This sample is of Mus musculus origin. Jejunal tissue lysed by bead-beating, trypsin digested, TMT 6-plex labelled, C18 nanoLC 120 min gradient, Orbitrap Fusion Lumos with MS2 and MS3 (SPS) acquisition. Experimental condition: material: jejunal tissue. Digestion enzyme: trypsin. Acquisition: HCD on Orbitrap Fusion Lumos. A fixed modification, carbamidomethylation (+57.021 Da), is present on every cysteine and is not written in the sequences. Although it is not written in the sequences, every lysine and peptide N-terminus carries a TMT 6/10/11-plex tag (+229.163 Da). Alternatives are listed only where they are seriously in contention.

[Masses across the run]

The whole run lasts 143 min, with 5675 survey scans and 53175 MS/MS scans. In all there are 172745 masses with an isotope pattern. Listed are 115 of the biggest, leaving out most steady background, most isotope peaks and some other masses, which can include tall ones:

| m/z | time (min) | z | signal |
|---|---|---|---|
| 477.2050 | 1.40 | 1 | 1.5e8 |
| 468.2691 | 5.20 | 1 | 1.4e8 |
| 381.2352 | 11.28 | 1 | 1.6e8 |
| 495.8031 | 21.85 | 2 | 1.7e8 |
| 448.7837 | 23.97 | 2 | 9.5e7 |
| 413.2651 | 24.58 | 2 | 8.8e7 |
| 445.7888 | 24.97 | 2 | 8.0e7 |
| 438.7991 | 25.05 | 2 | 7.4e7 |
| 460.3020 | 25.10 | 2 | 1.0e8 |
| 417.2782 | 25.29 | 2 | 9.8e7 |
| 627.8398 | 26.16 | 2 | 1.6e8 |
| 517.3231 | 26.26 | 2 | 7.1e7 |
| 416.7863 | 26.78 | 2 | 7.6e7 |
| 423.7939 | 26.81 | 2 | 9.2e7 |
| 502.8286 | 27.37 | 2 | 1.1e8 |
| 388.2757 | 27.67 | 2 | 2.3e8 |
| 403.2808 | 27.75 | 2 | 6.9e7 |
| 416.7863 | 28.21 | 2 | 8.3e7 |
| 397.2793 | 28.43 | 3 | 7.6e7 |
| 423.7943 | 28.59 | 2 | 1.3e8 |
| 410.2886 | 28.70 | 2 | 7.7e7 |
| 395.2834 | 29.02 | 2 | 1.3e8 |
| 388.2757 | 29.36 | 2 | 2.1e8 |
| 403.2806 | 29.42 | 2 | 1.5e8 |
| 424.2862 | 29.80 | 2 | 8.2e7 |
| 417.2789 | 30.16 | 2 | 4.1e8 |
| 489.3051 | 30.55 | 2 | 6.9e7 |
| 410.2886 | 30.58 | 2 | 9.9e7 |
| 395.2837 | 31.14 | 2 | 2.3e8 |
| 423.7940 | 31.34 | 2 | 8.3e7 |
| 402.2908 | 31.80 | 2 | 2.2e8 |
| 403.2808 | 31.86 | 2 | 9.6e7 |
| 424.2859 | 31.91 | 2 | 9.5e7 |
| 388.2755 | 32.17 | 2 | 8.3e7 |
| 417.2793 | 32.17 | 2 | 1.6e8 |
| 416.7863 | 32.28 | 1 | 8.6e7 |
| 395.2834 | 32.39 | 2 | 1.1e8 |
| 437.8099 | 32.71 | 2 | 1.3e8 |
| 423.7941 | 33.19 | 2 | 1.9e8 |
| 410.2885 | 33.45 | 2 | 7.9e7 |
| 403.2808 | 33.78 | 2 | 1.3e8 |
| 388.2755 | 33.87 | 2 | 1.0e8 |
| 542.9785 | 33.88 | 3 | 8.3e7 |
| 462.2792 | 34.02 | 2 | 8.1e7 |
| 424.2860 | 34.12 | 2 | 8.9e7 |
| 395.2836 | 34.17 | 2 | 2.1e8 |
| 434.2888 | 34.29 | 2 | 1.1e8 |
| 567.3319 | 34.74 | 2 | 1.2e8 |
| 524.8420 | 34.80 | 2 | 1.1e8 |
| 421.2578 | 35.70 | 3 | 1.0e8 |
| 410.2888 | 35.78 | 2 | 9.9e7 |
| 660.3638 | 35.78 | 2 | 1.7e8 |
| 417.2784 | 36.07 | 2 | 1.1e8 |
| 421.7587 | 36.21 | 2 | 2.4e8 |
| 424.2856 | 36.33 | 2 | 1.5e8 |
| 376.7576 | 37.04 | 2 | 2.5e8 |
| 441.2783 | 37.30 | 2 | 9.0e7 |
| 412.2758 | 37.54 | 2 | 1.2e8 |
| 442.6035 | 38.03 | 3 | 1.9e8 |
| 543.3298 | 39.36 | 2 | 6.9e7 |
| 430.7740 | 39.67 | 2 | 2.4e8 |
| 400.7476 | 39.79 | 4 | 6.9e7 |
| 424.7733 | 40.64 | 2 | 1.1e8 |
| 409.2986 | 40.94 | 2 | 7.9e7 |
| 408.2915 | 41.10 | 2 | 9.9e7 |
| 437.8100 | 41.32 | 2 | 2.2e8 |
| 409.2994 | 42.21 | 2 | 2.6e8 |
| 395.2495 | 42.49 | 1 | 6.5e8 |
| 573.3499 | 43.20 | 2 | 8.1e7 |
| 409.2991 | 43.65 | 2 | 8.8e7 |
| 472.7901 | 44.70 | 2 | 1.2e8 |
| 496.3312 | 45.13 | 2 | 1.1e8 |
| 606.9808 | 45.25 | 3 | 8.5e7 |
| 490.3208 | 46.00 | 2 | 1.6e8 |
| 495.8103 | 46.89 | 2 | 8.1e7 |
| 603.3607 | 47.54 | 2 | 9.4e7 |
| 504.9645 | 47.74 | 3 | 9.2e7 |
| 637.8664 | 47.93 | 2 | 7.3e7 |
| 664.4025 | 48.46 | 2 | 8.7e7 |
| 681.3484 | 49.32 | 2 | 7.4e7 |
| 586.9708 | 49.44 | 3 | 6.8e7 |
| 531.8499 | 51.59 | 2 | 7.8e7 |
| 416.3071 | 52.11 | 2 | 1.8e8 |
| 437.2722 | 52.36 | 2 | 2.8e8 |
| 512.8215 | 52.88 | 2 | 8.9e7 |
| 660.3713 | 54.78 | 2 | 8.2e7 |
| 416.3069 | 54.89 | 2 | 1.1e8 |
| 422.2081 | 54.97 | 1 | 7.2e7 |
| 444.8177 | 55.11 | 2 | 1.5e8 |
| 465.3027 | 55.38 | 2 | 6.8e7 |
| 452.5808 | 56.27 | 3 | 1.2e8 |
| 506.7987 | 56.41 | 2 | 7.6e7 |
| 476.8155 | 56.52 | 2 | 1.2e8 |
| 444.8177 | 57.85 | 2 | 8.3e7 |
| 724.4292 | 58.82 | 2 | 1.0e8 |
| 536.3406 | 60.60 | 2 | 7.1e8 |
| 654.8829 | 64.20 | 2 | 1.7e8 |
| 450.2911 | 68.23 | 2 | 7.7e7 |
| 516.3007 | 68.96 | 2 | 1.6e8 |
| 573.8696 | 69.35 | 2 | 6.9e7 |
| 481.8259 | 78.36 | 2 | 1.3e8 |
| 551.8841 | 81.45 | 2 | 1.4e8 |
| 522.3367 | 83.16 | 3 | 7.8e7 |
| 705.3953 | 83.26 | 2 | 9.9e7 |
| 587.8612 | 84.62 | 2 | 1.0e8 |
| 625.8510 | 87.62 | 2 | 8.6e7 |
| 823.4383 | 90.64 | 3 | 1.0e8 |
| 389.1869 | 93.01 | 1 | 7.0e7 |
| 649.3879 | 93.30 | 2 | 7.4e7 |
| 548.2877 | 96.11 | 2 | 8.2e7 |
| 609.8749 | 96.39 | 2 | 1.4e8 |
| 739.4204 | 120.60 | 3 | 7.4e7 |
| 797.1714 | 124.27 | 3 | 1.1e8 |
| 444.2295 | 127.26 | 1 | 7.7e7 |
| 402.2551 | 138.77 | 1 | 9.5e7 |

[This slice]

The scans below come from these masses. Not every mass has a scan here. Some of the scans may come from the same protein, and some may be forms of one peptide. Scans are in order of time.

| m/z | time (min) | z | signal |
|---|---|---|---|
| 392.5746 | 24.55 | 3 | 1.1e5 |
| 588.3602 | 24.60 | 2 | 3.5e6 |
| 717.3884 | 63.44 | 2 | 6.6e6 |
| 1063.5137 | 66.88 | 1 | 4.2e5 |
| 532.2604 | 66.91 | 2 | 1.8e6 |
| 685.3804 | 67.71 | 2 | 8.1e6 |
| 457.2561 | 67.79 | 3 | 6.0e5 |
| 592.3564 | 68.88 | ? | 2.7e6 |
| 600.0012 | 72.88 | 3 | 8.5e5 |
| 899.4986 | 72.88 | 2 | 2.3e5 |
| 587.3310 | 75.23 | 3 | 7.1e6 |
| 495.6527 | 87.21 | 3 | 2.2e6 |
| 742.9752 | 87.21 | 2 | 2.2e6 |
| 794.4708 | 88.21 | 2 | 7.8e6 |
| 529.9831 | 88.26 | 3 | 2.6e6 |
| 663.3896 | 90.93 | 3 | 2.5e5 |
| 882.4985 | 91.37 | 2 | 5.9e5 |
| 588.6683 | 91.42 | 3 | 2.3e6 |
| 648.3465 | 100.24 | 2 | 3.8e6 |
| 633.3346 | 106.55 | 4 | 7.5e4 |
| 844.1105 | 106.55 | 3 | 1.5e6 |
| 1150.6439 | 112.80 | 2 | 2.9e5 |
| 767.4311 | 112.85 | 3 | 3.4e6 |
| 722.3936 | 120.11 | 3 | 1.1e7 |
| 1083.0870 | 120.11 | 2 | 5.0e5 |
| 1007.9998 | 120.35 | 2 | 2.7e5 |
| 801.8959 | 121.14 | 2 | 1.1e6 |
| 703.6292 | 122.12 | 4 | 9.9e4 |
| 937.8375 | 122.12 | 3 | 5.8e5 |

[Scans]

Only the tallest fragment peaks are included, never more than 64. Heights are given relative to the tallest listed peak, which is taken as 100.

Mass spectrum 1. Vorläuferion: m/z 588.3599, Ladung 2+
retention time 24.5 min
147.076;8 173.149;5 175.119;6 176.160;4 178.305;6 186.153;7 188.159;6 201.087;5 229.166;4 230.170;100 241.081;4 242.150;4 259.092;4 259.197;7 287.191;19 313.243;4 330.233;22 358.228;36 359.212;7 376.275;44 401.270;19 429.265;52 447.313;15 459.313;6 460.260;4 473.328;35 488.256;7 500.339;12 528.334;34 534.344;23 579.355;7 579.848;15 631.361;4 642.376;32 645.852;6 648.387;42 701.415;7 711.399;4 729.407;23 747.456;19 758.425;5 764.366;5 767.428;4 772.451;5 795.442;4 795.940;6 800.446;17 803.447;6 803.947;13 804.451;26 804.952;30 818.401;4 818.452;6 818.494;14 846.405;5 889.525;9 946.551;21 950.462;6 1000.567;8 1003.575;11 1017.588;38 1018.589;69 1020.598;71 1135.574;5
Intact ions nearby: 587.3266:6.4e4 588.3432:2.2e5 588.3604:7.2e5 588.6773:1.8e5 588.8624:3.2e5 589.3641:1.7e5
Match: GAAVNSAK (0.99)
From: Alcohol dehydrogenase 6A (class V) (Adh6a, E9Q5Z6)
Ions assigned:
y1 376.275
y2 447.313
y3 534.344
y4 648.387
y5 747.456
y6 818.494
y7 889.525
b1 287.191
b2 358.228
b3 429.265
b4 528.334
b5 642.376
b6 729.407
b7 800.446
y4-17 631.361
b6-18 711.399
a1 259.197
a2 330.233
a3 401.270
a4 500.339
a6 701.415
a7 772.451
precursor-18(2+) 579.355
precursor-17(2+) 579.848
internal AAV 242.150
whole tag 230.170

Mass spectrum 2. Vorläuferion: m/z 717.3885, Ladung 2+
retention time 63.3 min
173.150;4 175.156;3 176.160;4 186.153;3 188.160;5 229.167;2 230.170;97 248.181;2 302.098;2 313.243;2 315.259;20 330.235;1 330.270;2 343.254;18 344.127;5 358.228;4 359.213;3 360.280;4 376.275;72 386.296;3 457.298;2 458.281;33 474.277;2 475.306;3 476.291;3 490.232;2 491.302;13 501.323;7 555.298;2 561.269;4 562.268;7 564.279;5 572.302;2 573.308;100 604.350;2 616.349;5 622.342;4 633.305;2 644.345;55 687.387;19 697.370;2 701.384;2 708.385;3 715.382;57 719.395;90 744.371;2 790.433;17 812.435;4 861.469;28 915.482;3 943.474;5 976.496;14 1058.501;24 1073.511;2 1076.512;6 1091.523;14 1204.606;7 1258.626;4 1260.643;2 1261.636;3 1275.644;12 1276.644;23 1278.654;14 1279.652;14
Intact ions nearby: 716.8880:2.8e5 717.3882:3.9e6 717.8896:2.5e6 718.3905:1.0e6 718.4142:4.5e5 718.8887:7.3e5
Match: IDDAAPMDK (0.99)
From: Alcohol dehydrogenase 6A (class V) (Adh6a, E9Q5Z6)
Ions assigned:
y1 376.275
y2 491.302
y3 622.342
y4 719.395
y5 790.433
y6 861.469
y7 976.496
y8 1091.523
b1 343.254
b2 458.281
b3 573.308
b4 644.345
b5 715.382
b6 812.435
b7 943.474
b8 1058.501
y2-17 474.277
y4-18 701.384
y8-18 1073.511
b3-18 555.298
b5-18 697.370
a1 315.259
a4 616.349
a5 687.387
a7 915.482
precursor-18(2+) 708.385
internal DDA 302.098
internal PMD 344.127
whole tag 230.170

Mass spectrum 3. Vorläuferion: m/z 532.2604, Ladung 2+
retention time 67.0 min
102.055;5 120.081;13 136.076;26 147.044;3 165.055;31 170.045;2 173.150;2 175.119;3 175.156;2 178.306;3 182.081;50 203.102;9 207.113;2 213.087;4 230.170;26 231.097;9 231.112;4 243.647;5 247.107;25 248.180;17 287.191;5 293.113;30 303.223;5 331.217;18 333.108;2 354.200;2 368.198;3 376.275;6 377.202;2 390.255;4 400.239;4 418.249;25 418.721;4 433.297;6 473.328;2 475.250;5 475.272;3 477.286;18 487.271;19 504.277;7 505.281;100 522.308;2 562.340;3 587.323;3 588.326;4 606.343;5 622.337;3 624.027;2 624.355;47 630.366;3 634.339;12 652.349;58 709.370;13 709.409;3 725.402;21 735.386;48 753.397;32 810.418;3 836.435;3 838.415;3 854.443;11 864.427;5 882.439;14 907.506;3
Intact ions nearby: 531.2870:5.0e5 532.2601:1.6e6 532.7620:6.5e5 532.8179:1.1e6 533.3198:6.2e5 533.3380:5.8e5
Match: TSSFTEY (0.99)
From: Alcohol dehydrogenase 6A (class V) (Adh6a, E9Q5Z6)
Ions assigned:
y1 182.081
b1 331.217
b2 418.249
b3 505.281
b4 652.349
b5 753.397
b6 882.439
y2-18 293.113
b2-18 400.239
b3-18 487.271
b4-18 634.339
b5-18 735.386
b6-18 864.427
a1 303.223
a2 390.255
a3 477.286
a4 624.355
a5 725.402
a6 854.443
internal TE-28 203.102
internal TE-18 213.087
internal TE 231.097
imm. E 102.055
imm. F 120.081
imm. Y 136.076
whole tag 230.170

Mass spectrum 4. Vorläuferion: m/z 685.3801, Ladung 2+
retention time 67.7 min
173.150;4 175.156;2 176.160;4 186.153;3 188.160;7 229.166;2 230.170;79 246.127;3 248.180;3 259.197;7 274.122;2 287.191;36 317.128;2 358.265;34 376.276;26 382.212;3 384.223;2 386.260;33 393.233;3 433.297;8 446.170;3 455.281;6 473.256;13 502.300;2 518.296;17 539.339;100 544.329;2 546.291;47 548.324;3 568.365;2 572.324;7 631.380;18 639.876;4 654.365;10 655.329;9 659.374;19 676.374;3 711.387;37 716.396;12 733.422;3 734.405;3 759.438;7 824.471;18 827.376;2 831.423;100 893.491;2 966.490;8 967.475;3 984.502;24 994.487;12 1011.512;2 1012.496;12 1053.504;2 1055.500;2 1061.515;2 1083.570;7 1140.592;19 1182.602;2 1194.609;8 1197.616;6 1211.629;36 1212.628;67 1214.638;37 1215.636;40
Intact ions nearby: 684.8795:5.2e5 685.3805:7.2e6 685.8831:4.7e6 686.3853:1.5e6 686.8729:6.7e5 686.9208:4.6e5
Match: GVCLGDYK (0.99)
From: Alcohol dehydrogenase 6A (class V) (Adh6a, E9Q5Z6)
Ions assigned:
y1 376.276
y2 539.339
y3 654.365
y4 711.387
y5 824.471
y6 984.502
y7 1083.570
b1 287.191
b2 386.260
b3 546.291
b4 659.374
b5 716.396
b6 831.423
b7 994.487
y6-18 966.490
y6-17 967.475
a1 259.197
a2 358.265
a3 518.296
a4 631.380
precursor-18(2+) 676.374
internal CL-28 246.127
internal CL 274.122
internal CLGD 446.170
whole tag 230.170

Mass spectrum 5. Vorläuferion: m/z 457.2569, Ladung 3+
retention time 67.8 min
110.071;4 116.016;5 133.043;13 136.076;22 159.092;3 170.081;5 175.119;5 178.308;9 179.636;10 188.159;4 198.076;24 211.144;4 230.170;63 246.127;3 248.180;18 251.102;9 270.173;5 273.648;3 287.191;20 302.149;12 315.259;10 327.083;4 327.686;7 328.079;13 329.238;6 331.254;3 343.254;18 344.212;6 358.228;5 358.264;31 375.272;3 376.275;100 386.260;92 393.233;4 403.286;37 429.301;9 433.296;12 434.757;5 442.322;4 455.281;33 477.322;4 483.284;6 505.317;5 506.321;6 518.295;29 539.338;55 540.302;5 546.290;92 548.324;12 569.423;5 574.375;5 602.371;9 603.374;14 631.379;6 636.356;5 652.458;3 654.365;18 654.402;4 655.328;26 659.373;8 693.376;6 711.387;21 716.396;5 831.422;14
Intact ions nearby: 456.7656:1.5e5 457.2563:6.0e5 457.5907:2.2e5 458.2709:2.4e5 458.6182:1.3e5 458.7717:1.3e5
Same neutral mass as scan 4, in a different charge state and at about the same time. Shared peaks include scan 4's b3, b4, b5, b6, y1, y2, y3 and y4.
Match: GVCLGDYK (0.99)
From: Alcohol dehydrogenase 6A (class V) (Adh6a, E9Q5Z6)
Ions assigned:
y1 376.275
y2 539.338
y2(2+) 270.173
y3 654.365
y3(2+) 327.686
y4 711.387
b1 287.191
b2 386.260
b3 546.290
b4 659.373
b5 716.396
b6 831.422
y3-18 636.356
y4-18 693.376
a2 358.264
a3 518.295
a4 631.379
imm. C(cam) 133.043
imm. Y 136.076
whole tag 230.170

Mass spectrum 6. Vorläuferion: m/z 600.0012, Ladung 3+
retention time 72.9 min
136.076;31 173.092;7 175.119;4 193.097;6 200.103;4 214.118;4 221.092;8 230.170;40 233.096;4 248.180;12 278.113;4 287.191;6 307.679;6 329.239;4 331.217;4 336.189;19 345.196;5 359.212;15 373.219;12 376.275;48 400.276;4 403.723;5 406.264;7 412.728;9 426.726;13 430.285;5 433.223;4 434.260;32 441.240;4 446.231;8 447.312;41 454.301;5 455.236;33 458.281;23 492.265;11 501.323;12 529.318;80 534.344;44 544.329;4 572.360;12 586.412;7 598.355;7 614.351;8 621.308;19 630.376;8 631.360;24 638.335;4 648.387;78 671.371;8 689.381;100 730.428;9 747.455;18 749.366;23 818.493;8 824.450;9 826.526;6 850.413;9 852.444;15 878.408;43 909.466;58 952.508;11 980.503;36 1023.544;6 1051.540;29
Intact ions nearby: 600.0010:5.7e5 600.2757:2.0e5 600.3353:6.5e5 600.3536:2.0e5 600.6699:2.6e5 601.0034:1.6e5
Relative to scan 1, the neutral mass is about 622.28 Da heavier. Shared peaks include that scan's b1, y1, y2, y3, y4, y5 and y6. Moved by the same mass: that scan's b2 to 980.503 (b8 here), b3 to 1051.540 (b9 here).
Match: GFPTGYGAAVNSAK (0.99)
From: Alcohol dehydrogenase 6A (class V) (Adh6a, E9Q5Z6)
Ions assigned:
y1 376.275
y2 447.312
y3 534.344
y4 648.387
y5 747.455
y6 818.493
b1 287.191
b2 434.260
b5 689.381
b6 852.444
b7 909.466
b8 980.503
b9 1051.540
y2-17 430.285
y4-18 630.376
y4-17 631.360
y5-17 730.428
b4-18 614.351
b5-18 671.371
a2 406.264
a6 824.450
a8 952.508
a9 1023.544
internal GY-28 193.097
internal GAA 200.103
internal VN 214.118
internal GY 221.092
internal GYG 278.113
imm. Y 136.076
whole tag 230.170

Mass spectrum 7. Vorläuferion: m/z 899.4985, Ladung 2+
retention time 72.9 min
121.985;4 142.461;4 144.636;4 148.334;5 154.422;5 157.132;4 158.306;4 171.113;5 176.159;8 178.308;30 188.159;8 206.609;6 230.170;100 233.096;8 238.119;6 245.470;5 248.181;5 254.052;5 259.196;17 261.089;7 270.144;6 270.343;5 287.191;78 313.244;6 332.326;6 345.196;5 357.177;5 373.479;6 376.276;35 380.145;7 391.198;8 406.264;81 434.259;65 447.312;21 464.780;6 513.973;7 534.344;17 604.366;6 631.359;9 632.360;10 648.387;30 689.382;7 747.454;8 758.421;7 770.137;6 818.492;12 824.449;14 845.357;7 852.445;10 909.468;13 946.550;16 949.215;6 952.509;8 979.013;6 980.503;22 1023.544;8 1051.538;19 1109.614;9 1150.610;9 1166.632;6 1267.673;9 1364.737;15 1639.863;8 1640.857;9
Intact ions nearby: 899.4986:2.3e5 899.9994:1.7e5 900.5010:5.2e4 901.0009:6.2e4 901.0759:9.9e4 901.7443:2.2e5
The same neutral mass as scan 6, in a different charge state and at about the same time. Shared peaks include scan 6's b8, b9, y1, y2, y3, y4, y5 and y6.
Match: GFPTGYGAAVNSAK (0.99)
From: Alcohol dehydrogenase 6A (class V) (Adh6a, E9Q5Z6)
Ions assigned:
y1 376.276
y2 447.312
y3 534.344
y4 648.387
y5 747.454
y6 818.492
y8 946.550
y9 1109.614
y10 1166.632
y11 1267.673
y12 1364.737
b1 287.191
b2 434.259
b4 632.360
b5 689.382
b6 852.445
b7 909.468
b8 980.503
b9 1051.538
b10 1150.610
y4-17 631.359
a1 259.196
a2 406.264
a4 604.366
a6 824.449
a8 952.509
a9 1023.544
internal AV 171.113
whole tag 230.170

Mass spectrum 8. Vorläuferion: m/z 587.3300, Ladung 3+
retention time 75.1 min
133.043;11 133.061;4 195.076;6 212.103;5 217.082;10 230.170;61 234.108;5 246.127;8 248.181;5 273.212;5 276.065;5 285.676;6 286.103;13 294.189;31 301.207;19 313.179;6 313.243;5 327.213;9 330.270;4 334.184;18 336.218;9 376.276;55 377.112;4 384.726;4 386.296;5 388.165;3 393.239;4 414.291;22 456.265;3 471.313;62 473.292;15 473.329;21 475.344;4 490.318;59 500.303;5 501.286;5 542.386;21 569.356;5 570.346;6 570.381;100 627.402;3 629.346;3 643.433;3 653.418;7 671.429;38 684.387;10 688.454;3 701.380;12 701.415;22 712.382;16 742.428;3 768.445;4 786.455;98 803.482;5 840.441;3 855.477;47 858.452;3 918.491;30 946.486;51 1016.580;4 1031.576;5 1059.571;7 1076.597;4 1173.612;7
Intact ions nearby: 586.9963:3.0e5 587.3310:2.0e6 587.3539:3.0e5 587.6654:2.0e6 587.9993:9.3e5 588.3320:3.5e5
Match: ALGVTDCLNPNK (0.99)
From: Alcohol dehydrogenase 6A (class V) (Adh6a, E9Q5Z6)
Ions assigned:
y1 376.276
y2 490.318
y3(2+) 294.189
y4 701.415
b1 301.207
b2 414.291
b3 471.313
b4 570.381
b5 671.429
b6 786.455
b7 946.486
b8 1059.571
b9 1173.612
y2-17 473.292
y3-17 570.346
y3-17(2+) 285.676
y4-17 684.387
b5-18 653.418
b6-18 768.445
a1 273.212
a2 386.296
a4 542.386
a5 643.433
a7 918.491
a8 1031.576
internal NP 212.103
internal TD 217.082
internal DC 276.065
internal TDC 377.112
internal CLN 388.165
imm. C(cam) 133.043
whole tag 230.170

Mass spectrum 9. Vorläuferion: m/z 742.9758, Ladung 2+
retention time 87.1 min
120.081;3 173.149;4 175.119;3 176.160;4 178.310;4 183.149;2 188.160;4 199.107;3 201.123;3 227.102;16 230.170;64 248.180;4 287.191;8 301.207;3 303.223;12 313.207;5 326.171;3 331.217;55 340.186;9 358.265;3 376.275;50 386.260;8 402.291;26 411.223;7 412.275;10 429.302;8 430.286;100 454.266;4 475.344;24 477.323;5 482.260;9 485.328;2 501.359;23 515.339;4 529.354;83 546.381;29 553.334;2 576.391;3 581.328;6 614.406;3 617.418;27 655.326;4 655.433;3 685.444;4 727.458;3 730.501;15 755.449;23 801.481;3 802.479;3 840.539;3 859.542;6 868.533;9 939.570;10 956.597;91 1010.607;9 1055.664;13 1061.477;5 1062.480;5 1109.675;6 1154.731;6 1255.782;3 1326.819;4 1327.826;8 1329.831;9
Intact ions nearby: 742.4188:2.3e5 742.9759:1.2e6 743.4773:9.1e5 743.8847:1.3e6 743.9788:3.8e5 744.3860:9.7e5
Match: TVVPEIAAVK (0.99)
From: Alcohol dehydrogenase 6A (class V) (Adh6a, E9Q5Z6)
Ions assigned:
y1 376.275
y2 475.344
y3 546.381
y4 617.418
y5 730.501
y6 859.542
y7 956.597
y8 1055.664
y9 1154.731
b1 331.217
b2 430.286
b3 529.354
b5 755.449
b6 868.533
b7 939.570
b8 1010.607
b9 1109.675
y1-18 358.265
b2-18 412.275
a1 303.223
a2 402.291
a3 501.359
a5 727.458
a6 840.539
internal PE-28 199.107
internal PE 227.102
internal VPE 326.171
internal PEI 340.186
internal PEIA 411.223
internal PEIAA 482.260
internal PEIAAV 581.328
whole tag 230.170

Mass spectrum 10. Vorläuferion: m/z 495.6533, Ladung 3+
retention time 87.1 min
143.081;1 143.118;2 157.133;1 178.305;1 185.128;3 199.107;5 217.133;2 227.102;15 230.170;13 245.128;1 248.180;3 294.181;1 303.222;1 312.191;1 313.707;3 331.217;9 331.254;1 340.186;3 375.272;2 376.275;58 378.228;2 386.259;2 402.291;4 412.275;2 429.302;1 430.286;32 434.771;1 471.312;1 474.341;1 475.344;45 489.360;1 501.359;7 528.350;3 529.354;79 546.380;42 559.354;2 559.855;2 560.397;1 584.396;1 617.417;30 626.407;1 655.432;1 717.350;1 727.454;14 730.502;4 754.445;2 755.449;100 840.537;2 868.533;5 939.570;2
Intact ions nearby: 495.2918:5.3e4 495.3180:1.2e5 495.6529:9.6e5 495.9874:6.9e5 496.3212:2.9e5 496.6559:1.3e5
The same neutral mass as scan 9, in a different charge state and at about the same time. Recurring here: scan 9's b5, b6, b7, y1, y2, y3, y4 and y5.
Match: TVVPEIAAVK (0.99)
From: Alcohol dehydrogenase 6A (class V) (Adh6a, E9Q5Z6)
Ions assigned:
y1 376.275
y2 475.344
y3 546.380
y4 617.417
y5 730.502
b1 331.217
b2 430.286
b3 529.354
b4 626.407
b5 755.449
b6 868.533
b7 939.570
b2-18 412.275
a1 303.222
a2 402.291
a3 501.359
a5 727.454
a6 840.537
internal AA 143.081
internal IA-28 157.133
internal IA 185.128
internal PE-28 199.107
internal PE 227.102
internal PEI 340.186
whole tag 230.170

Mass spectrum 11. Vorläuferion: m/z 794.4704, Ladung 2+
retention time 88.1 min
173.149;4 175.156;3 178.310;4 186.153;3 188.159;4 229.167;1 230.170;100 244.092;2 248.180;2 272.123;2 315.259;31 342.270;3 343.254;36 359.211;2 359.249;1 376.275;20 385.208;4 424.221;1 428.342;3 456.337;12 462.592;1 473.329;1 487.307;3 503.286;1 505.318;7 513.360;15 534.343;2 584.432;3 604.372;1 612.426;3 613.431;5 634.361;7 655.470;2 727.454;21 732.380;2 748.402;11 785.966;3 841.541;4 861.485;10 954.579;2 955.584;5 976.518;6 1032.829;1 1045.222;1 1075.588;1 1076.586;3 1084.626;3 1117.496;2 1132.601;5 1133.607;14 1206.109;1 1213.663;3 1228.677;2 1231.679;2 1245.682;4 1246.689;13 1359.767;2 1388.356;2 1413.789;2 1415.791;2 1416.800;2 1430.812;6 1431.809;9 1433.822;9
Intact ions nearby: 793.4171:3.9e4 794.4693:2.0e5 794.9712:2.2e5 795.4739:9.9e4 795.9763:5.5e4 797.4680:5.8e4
Match: IIGVDINEEK (0.99)
From: Alcohol dehydrogenase 6A (class V) (Adh6a, E9Q5Z6)
Ions assigned:
y1 376.275
y2 505.318
y3 634.361
y4 748.402
y5 861.485
y6 976.518
y7 1075.588
y8 1132.601
y9 1245.682
b1 343.254
b2 456.337
b3 513.360
b4 612.426
b5 727.454
b7 954.579
y1-17 359.249
y2-18 487.307
a1 315.259
a2 428.342
a4 584.432
internal NE 244.092
internal GVD 272.123
internal IGVD 385.208
whole tag 230.170

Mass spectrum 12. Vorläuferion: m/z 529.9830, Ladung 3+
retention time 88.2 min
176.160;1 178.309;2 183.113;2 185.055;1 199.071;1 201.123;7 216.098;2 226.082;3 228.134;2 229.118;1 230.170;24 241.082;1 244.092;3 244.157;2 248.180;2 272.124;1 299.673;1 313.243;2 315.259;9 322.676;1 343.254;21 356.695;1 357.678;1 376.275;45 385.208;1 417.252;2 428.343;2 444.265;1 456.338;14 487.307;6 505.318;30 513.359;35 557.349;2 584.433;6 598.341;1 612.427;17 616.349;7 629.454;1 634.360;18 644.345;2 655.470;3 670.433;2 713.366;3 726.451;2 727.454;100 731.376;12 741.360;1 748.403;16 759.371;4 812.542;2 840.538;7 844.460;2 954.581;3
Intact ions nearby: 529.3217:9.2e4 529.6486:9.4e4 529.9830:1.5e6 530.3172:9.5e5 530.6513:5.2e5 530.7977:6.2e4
Same neutral mass as scan 11, in a different charge state and at about the same time. The peaks in common include scan 11's b3, b4, b5, b7, y1, y2, y3 and y4.
Match: IIGVDINEEK (0.99)
From: Alcohol dehydrogenase 6A (class V) (Adh6a, E9Q5Z6)
Ions assigned:
y1 376.275
y2 505.318
y3 634.360
y4 748.403
b1 343.254
b2 456.338
b3 513.359
b4 612.427
b5 727.454
b6 840.538
b7 954.581
y2-18 487.307
y2-18(2+) 244.157
y3-18 616.349
y4-17 731.376
y5-17 844.460
a1 315.259
a2 428.343
a4 584.433
a6 812.542
internal DI-28 201.123
internal NE-28 216.098
internal NE-18 226.082
internal IN 228.134
internal DI 229.118
internal NE 244.092
internal GVD 272.124
internal IGVD 385.208
whole tag 230.170

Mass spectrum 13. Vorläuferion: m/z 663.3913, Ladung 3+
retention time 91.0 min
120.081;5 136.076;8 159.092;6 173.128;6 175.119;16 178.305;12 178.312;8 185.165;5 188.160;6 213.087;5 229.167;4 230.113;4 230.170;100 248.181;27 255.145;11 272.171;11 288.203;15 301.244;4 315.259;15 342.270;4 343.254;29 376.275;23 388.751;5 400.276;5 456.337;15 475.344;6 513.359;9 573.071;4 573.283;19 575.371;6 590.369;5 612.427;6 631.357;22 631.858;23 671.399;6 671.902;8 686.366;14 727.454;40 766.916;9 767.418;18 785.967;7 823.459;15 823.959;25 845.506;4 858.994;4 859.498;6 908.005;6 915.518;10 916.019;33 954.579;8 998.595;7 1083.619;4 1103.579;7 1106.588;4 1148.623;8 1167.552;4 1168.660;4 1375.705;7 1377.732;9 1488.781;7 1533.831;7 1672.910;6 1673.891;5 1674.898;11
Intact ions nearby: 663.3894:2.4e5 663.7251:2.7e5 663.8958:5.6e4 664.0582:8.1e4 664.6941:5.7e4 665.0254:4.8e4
Against scan 12, this peptide measures about 400.22 Da heavier. The peaks in common include scan 12's b1, b2, b3, b4, b5 and b7. Moved by the same mass: scan 12's y4 to 1148.623 (y7 here).
Match: IIGVDINEEKFPR (0.99)
From: Alcohol dehydrogenase 6A (class V) (Adh6a, E9Q5Z6)
Ions assigned:
y1 175.119
y2 272.171
y4(2+) 388.751
y7 1148.623
y8(2+) 631.357
y11(2+) 766.916
y12(2+) 823.459
b1 343.254
b2 456.337
b3 513.359
b4 612.427
b5 727.454
b7 954.579
b8 1083.619
b11(2+) 858.994
y2-17 255.145
a1 315.259
imm. F 120.081
whole tag 230.170
y8(2+)+i 631.858
y12(2+)+i 823.959
b11(2+)+i 859.498

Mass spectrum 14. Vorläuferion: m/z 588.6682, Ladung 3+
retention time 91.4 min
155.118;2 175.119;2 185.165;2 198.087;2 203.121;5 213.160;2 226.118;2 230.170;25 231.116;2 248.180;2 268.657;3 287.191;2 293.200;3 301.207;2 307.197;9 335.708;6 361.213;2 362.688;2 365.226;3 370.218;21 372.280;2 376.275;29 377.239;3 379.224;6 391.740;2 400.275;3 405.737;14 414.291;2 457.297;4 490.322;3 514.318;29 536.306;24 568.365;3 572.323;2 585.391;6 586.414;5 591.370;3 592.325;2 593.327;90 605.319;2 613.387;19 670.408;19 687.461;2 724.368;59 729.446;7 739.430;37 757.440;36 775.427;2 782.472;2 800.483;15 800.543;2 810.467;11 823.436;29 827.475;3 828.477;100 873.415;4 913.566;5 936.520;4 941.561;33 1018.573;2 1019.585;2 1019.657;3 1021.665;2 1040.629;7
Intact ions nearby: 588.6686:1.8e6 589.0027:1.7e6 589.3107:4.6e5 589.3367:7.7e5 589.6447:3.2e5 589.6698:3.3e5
Match: GLGGVGSAIVMGCK (0.99)
From: Alcohol dehydrogenase 6A (class V) (Adh6a, E9Q5Z6)
Ions assigned:
y1 376.275
y2 536.306
y2(2+) 268.657
y3 593.327
y4 724.368
y4(2+) 362.688
y5 823.436
y6 936.520
b1 287.191
b2 400.275
b3 457.297
b4 514.318
b5 613.387
b6 670.408
b7 757.440
b8 828.477
b9 941.561
b10 1040.629
b7-18 739.430
b8-18 810.467
a2 372.280
a5 585.391
a7 729.446
a8 800.483
a9 913.566
internal IV-28 185.165
internal VM-28 203.121
internal IV 213.160
internal VM 231.116
whole tag 230.170

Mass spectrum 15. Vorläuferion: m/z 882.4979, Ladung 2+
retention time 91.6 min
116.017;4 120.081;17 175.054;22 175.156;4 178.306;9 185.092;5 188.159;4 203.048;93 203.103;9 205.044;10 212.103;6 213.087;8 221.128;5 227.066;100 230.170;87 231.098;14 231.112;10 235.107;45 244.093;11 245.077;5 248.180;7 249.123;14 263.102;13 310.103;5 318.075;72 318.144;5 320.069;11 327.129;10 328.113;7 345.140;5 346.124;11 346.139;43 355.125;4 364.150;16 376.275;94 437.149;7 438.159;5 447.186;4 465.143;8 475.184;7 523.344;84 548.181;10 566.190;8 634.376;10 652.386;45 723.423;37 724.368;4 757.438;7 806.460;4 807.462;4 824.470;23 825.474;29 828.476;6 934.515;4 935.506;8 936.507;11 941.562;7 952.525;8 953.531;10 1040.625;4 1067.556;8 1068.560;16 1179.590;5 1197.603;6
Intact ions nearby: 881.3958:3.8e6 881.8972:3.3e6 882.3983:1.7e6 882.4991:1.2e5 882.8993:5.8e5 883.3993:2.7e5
Match: GLGGVGSAIVMGCK (0.45) or none of these (0.55)
From: Alcohol dehydrogenase 6A (class V) (Adh6a, E9Q5Z6), if the peptide is right
Ions assigned:
y1 376.275
y4 724.368
b7 757.438
b8 828.476
b9 941.562
b10 1040.625
whole tag 230.170

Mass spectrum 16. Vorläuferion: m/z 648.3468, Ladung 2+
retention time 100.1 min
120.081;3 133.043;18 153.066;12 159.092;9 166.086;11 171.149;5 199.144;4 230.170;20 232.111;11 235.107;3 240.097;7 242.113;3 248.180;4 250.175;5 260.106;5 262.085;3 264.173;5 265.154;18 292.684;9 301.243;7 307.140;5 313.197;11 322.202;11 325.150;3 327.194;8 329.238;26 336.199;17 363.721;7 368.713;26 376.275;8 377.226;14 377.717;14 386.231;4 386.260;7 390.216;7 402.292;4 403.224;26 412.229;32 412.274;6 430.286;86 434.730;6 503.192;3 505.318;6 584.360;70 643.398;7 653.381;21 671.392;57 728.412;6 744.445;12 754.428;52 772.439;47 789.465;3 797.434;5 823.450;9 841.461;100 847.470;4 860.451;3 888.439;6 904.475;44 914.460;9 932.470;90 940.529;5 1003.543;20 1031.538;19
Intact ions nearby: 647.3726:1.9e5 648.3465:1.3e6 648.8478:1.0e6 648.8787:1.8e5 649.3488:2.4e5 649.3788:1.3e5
Match: VTPGSTCVVF (0.99)
From: Alcohol dehydrogenase 6A (class V) (Adh6a, E9Q5Z6)
Ions assigned:
y1 166.086
y2 265.154
b1 329.238
b2 430.286
b4 584.360
b5 671.392
b6 772.439
b7 932.470
b8 1031.538
b2-18 412.274
b5-18 653.381
b6-18 754.428
b7-18 914.460
a1 301.243
a2 402.292
a5 643.398
a6 744.445
a7 904.475
a8 1003.543
internal VV-28 171.149
internal VV 199.144
internal CV-28 232.111
internal PGS 242.113
internal CV 260.106
internal TC 262.085
internal PGSTC 503.192
imm. F 120.081
imm. C(cam) 133.043
whole tag 230.170

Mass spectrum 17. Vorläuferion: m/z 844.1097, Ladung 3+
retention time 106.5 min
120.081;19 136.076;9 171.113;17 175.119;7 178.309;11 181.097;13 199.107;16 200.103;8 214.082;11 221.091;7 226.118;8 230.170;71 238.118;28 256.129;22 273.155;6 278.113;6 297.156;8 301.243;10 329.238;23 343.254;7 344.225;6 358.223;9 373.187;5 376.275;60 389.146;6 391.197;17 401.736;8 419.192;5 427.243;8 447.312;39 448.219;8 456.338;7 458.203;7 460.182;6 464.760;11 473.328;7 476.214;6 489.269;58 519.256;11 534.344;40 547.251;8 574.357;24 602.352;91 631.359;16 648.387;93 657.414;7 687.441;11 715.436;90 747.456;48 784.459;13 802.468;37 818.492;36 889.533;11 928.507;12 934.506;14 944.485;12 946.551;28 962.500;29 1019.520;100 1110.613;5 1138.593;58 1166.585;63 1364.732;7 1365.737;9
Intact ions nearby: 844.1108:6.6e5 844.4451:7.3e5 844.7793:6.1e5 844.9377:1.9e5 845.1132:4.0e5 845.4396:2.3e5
Against scan 7, this peptide measures about 732.32 Da heavier. Shared peaks include that scan's y1, y2, y3, y4, y5, y6, y8 and y12. Moved by the same mass: that scan's b1 to 1019.520 (b7 here), b2 to 1166.585 (b8 here).
Match: VCLISCGFPTGYGAAVNSAK (0.99)
From: Alcohol dehydrogenase 6A (class V) (Adh6a, E9Q5Z6)
Ions assigned:
y1 376.275
y2 447.312
y3 534.344
y4 648.387
y5 747.456
y6 818.492
y7 889.533
y8 946.551
y12 1364.732
b1 329.238
b2 489.269
b3 602.352
b4 715.436
b5 802.468
b6 962.500
b7 1019.520
b8 1166.585
y4-17 631.359
b5-18 784.459
b6-18 944.485
a1 301.243
a3 574.357
a4 687.441
a6 934.506
a8 1138.593
internal AV 171.113
internal PT-18 181.097
internal PT 199.107
internal GAA 200.103
internal GY 221.091
internal PTG-18 238.118
internal PTG 256.129
internal GYG 278.113
internal PTGY 419.192
internal PTGYG 476.214
internal PTGYGA 547.251
imm. F 120.081
imm. Y 136.076
whole tag 230.170
y12+i 1365.737

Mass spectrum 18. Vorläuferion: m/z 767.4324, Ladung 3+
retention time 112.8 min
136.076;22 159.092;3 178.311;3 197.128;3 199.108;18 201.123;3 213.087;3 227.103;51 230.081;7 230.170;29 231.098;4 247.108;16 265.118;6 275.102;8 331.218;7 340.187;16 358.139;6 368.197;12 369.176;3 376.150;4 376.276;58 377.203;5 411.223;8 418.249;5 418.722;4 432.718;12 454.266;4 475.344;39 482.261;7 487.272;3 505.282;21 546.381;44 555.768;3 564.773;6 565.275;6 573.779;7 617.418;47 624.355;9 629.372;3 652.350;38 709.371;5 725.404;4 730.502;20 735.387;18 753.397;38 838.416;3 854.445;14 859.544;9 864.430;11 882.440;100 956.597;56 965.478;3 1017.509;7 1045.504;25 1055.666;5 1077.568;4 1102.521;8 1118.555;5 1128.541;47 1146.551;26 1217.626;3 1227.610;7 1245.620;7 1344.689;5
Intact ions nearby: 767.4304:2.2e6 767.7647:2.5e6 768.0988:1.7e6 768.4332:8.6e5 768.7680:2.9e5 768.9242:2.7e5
Relative to scan 10, this peptide measures about 815.34 Da heavier. Shared peaks include scan 10's b1, y1, y2, y3, y4 and y5. Moved by the same mass: that scan's b2 to 1245.620 (b9 here), b3 to 1344.689 (b10 here).
Match: TSSFTEYTVVPEIAAVK (0.99)
From: Alcohol dehydrogenase 6A (class V) (Adh6a, E9Q5Z6)
Ions assigned:
y1 376.276
y2 475.344
y3 546.381
y4 617.418
y5 730.502
y6 859.544
y7 956.597
y8 1055.666
b1 331.218
b2 418.249
b3 505.282
b4 652.350
b5 753.397
b6 882.440
b7 1045.504
b8 1146.551
b9 1245.620
b10 1344.689
b3-18 487.272
b5-18 735.387
b6-18 864.430
b8-18 1128.541
b9-18 1227.610
a4 624.355
a5 725.404
a6 854.445
a7 1017.509
a8 1118.555
a9 1217.626
internal VP 197.128
internal PE-28 199.108
internal TV 201.123
internal TE-18 213.087
internal PE 227.103
internal TE 231.098
internal YT-18 247.108
internal YT 265.118
internal PEI 340.187
internal PEIA 411.223
internal PEIAA 482.261
imm. Y 136.076
whole tag 230.170

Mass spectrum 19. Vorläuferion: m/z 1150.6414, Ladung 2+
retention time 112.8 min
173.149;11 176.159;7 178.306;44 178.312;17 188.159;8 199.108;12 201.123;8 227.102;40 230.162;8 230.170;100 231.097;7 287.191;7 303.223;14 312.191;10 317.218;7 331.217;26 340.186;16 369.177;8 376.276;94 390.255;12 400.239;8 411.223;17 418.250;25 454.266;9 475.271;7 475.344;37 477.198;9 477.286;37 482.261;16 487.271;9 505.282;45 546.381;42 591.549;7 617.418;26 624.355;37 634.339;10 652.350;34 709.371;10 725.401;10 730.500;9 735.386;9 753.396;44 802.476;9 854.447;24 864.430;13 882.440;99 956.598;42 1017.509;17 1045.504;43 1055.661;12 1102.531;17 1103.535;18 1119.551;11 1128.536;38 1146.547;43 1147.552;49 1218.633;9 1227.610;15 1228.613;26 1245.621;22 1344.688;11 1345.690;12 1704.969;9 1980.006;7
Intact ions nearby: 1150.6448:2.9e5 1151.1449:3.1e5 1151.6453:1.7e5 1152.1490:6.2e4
The same neutral mass as scan 18, at another charge and at about the same time. Recurring here: scan 18's b10, y1, y2, y3, y4, y5, y7 and y8.
Match: TSSFTEYTVVPEIAAVK (0.99)
From: Alcohol dehydrogenase 6A (class V) (Adh6a, E9Q5Z6)
Ions assigned:
y1 376.276
y2 475.344
y3 546.381
y4 617.418
y5 730.500
y7 956.598
y8 1055.661
b1 331.217
b2 418.250
b3 505.282
b4 652.350
b5 753.396
b6 882.440
b7 1045.504
b8 1146.547
b9 1245.621
b10 1344.688
b2-18 400.239
b3-18 487.271
b4-18 634.339
b5-18 735.386
b6-18 864.430
b8-18 1128.536
b9-18 1227.610
a1 303.223
a2 390.255
a3 477.286
a4 624.355
a5 725.401
a6 854.447
a7 1017.509
internal PE-28 199.108
internal TV 201.123
internal PE 227.102
internal TE 231.097
internal PEI 340.186
internal PEIA 411.223
internal PEIAA 482.261
whole tag 230.170
b8+i 1147.552
b10+i 1345.690

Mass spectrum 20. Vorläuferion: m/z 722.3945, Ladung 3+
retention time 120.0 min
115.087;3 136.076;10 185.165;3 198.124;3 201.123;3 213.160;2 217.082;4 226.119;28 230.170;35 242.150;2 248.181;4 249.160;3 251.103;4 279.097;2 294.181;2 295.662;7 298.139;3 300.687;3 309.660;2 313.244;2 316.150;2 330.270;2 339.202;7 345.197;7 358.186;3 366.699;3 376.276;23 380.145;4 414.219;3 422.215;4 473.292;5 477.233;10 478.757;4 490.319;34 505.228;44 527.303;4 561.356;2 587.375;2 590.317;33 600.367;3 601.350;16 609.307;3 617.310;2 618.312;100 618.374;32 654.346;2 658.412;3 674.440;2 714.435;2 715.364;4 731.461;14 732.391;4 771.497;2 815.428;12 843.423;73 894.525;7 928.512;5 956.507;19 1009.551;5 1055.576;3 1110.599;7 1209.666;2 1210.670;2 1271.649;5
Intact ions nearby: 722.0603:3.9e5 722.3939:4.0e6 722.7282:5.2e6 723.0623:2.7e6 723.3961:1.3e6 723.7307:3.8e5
Match: DCIPQIVTDYLQNK (0.99)
From: Alcohol dehydrogenase 6A (class V) (Adh6a, E9Q5Z6)
Ions assigned:
y1 376.276
y2 490.319
y3 618.374
y4 731.461
y5 894.525
y6 1009.551
y7 1110.599
y8 1209.666
b1 345.197
b2 505.228
b3 618.312
b4 715.364
b5 843.423
b6 956.507
b7 1055.576
b9 1271.649
y2-17 473.292
y3-18 600.367
y3-17 601.350
y4-17 714.435
a2 477.233
a3 590.317
a5 815.428
a6 928.512
internal IV-28 185.165
internal PQ-28 198.124
internal VT 201.123
internal IV 213.160
internal TD 217.082
internal PQ 226.119
internal QI 242.150
internal DY-28 251.103
internal DY 279.097
internal VTD-18 298.139
internal VTD 316.150
internal IPQ 339.202
internal TDY 380.145
internal PQIVTD 654.346
imm. Y 136.076
whole tag 230.170
y8+i 1210.670

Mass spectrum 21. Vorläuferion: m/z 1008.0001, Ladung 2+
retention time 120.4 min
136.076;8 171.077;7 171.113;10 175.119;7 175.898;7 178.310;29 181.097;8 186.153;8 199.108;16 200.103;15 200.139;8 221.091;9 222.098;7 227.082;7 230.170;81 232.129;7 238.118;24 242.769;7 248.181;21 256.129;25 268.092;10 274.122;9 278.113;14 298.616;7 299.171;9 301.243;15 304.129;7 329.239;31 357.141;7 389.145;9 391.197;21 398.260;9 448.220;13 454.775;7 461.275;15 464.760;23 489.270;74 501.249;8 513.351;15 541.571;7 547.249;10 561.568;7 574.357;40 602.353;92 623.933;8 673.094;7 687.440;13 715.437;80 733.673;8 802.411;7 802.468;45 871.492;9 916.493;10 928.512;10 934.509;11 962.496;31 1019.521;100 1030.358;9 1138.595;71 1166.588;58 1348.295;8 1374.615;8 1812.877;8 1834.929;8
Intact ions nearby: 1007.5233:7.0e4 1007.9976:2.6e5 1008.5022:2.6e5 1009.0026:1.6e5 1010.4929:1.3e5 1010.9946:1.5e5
Relative to scan 17, this peptide measures about 515.32 Da lighter. Shared peaks include that scan's b1, b2, b3, b4, b5, b6, b7 and b8. Shifted by that mass: scan 17's y5 to 232.129 (y2 here).
Match: VCLISCGFPTGYGAAVN (0.99)
From: Alcohol dehydrogenase 6A (class V) (Adh6a, E9Q5Z6)
Ions assigned:
y2 232.129
b1 329.239
b2 489.270
b3 602.353
b4 715.437
b5 802.468
b6 962.496
b7 1019.521
b8 1166.588
a1 301.243
a2 461.275
a3 574.357
a4 687.440
a6 934.509
a8 1138.595
internal AV 171.113
internal PT-18 181.097
internal PT 199.108
internal GAA 200.103
internal GY 221.091
internal PTG-18 238.118
internal PTG 256.129
internal CL 274.122
internal GYG 278.113
internal GAAV 299.171
internal PTGYGA 547.249
imm. Y 136.076
whole tag 230.170

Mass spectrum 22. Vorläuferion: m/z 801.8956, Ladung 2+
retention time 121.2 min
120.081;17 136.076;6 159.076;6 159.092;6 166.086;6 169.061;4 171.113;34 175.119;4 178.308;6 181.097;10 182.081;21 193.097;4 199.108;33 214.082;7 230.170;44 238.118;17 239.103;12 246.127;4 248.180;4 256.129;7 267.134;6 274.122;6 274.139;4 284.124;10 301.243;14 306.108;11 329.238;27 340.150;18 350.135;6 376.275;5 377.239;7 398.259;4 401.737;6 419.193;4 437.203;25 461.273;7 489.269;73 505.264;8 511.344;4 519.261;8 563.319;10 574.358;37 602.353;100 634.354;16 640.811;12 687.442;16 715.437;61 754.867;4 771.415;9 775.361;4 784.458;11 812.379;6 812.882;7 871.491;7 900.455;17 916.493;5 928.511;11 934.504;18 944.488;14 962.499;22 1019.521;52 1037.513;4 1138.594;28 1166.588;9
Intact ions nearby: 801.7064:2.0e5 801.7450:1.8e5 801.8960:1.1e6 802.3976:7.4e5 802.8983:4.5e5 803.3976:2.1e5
Relative to scan 21, the neutral mass is about 412.21 Da lighter. The peaks in common include scan 21's b1, b2, b3, b4, b6, b7 and b8.
Match: VCLISCGFPTGY (0.99)
From: Alcohol dehydrogenase 6A (class V) (Adh6a, E9Q5Z6)
Ions assigned:
y1 182.081
y2 239.103
y3 340.150
y4 437.203
b1 329.238
b2 489.269
b3 602.353
b4 715.437
b6 962.499
b7 1019.521
b8 1166.588
y4-18 419.193
b5-18 784.458
b6-18 944.488
a1 301.243
a2 461.273
a3 574.358
a4 687.442
a6 934.504
a8 1138.594
internal TG 159.076
internal PT-28 171.113
internal PT-18 181.097
internal PT 199.108
internal PTG-18 238.118
internal CL-28 246.127
internal PTG 256.129
internal CL 274.122
imm. F 120.081
imm. Y 136.076
whole tag 230.170

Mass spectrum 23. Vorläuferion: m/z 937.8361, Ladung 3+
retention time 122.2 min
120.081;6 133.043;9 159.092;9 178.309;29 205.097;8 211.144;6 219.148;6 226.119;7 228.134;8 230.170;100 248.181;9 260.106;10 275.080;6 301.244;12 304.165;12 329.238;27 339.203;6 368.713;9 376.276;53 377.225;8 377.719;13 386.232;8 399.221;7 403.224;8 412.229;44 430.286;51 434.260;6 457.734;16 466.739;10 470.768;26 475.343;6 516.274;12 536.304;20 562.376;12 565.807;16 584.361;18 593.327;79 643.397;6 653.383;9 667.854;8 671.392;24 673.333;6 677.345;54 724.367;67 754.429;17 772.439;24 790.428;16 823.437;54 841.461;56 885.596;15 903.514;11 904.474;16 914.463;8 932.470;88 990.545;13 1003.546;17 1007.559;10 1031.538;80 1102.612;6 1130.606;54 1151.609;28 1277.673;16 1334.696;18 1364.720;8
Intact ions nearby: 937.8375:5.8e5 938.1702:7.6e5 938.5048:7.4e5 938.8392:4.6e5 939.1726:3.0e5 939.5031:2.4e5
Compared with scan 14, this peptide measures about 1047.50 Da heavier. Recurring here: scan 14's y1, y2, y3, y4 and y5. Moved by the same mass: that scan's b1 to 1334.696 (b11 here).
Match: VTPGSTCVVFGLGGVGSAIVMGCK (0.99)
From: Alcohol dehydrogenase 6A (class V) (Adh6a, E9Q5Z6)
Ions assigned:
y1 376.276
y2 536.304
y3 593.327
y4 724.367
y5 823.437
y7 1007.559
y9 1151.609
y12 1364.720
b1 329.238
b2 430.286
b4 584.361
b5 671.392
b6 772.439
b7 932.470
b8 1031.538
b9 1130.606
b10 1277.673
b11 1334.696
b5-18 653.383
b6-18 754.429
b7-18 914.463
a1 301.244
a5 643.397
a7 904.474
a8 1003.546
a9 1102.612
internal FG 205.097
internal GLG 228.134
internal CV 260.106
internal VFG 304.165
imm. F 120.081
imm. C(cam) 133.043
whole tag 230.170

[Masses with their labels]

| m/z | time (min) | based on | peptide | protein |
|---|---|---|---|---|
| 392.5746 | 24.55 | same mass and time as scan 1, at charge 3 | GAAVNSAK | Adh6a |
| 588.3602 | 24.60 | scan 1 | GAAVNSAK | Adh6a |
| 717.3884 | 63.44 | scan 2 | IDDAAPMDK | Adh6a |
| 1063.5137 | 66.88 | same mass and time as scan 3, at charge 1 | TSSFTEY | Adh6a |
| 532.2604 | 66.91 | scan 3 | TSSFTEY | Adh6a |
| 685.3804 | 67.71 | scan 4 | GVCLGDYK | Adh6a |
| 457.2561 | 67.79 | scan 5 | GVCLGDYK | Adh6a |
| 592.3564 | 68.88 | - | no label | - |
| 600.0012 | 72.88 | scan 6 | GFPTGYGAAVNSAK | Adh6a |
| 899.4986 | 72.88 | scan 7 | GFPTGYGAAVNSAK | Adh6a |
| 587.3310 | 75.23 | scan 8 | ALGVTDCLNPNK | Adh6a |
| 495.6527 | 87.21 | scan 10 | TVVPEIAAVK | Adh6a |
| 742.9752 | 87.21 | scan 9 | TVVPEIAAVK | Adh6a |
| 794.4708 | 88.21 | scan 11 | IIGVDINEEK | Adh6a |
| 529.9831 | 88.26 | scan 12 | IIGVDINEEK | Adh6a |
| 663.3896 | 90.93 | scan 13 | IIGVDINEEKFPR | Adh6a |
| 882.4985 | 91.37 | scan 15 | GLGGVGSAIVMGCK (only a guess) | Adh6a, if the peptide is right |
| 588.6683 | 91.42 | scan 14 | GLGGVGSAIVMGCK | Adh6a |
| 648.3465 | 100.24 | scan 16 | VTPGSTCVVF | Adh6a |
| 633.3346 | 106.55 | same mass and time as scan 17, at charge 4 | VCLISCGFPTGYGAAVNSAK | Adh6a |
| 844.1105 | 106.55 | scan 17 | VCLISCGFPTGYGAAVNSAK | Adh6a |
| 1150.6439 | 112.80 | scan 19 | TSSFTEYTVVPEIAAVK | Adh6a |
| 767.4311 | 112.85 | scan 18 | TSSFTEYTVVPEIAAVK | Adh6a |
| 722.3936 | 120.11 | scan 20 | DCIPQIVTDYLQNK | Adh6a |
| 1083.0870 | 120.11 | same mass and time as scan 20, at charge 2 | DCIPQIVTDYLQNK | Adh6a |
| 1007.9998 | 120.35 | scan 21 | VCLISCGFPTGYGAAVN | Adh6a |
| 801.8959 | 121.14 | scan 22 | VCLISCGFPTGY | Adh6a |
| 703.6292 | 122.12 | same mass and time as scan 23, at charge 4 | VTPGSTCVVFGLGGVGSAIVMGCK | Adh6a |
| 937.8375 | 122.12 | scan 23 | VTPGSTCVVFGLGGVGSAIVMGCK | Adh6a |

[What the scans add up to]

- Scans 1, 2, 3, 4, 5, 6, 7, 8, 9, 10, 11, 12, 13, 14, 16, 17, 18, 19, 20, 21, 22 and 23: 17 peptides of Alcohol dehydrogenase 6A (class V) (Adh6a, E9Q5Z6). These scans cover residues 144-213, 220-232, 235-246, 317-324 and 327-340 of its 375 residues. Scan 15 may belong here too.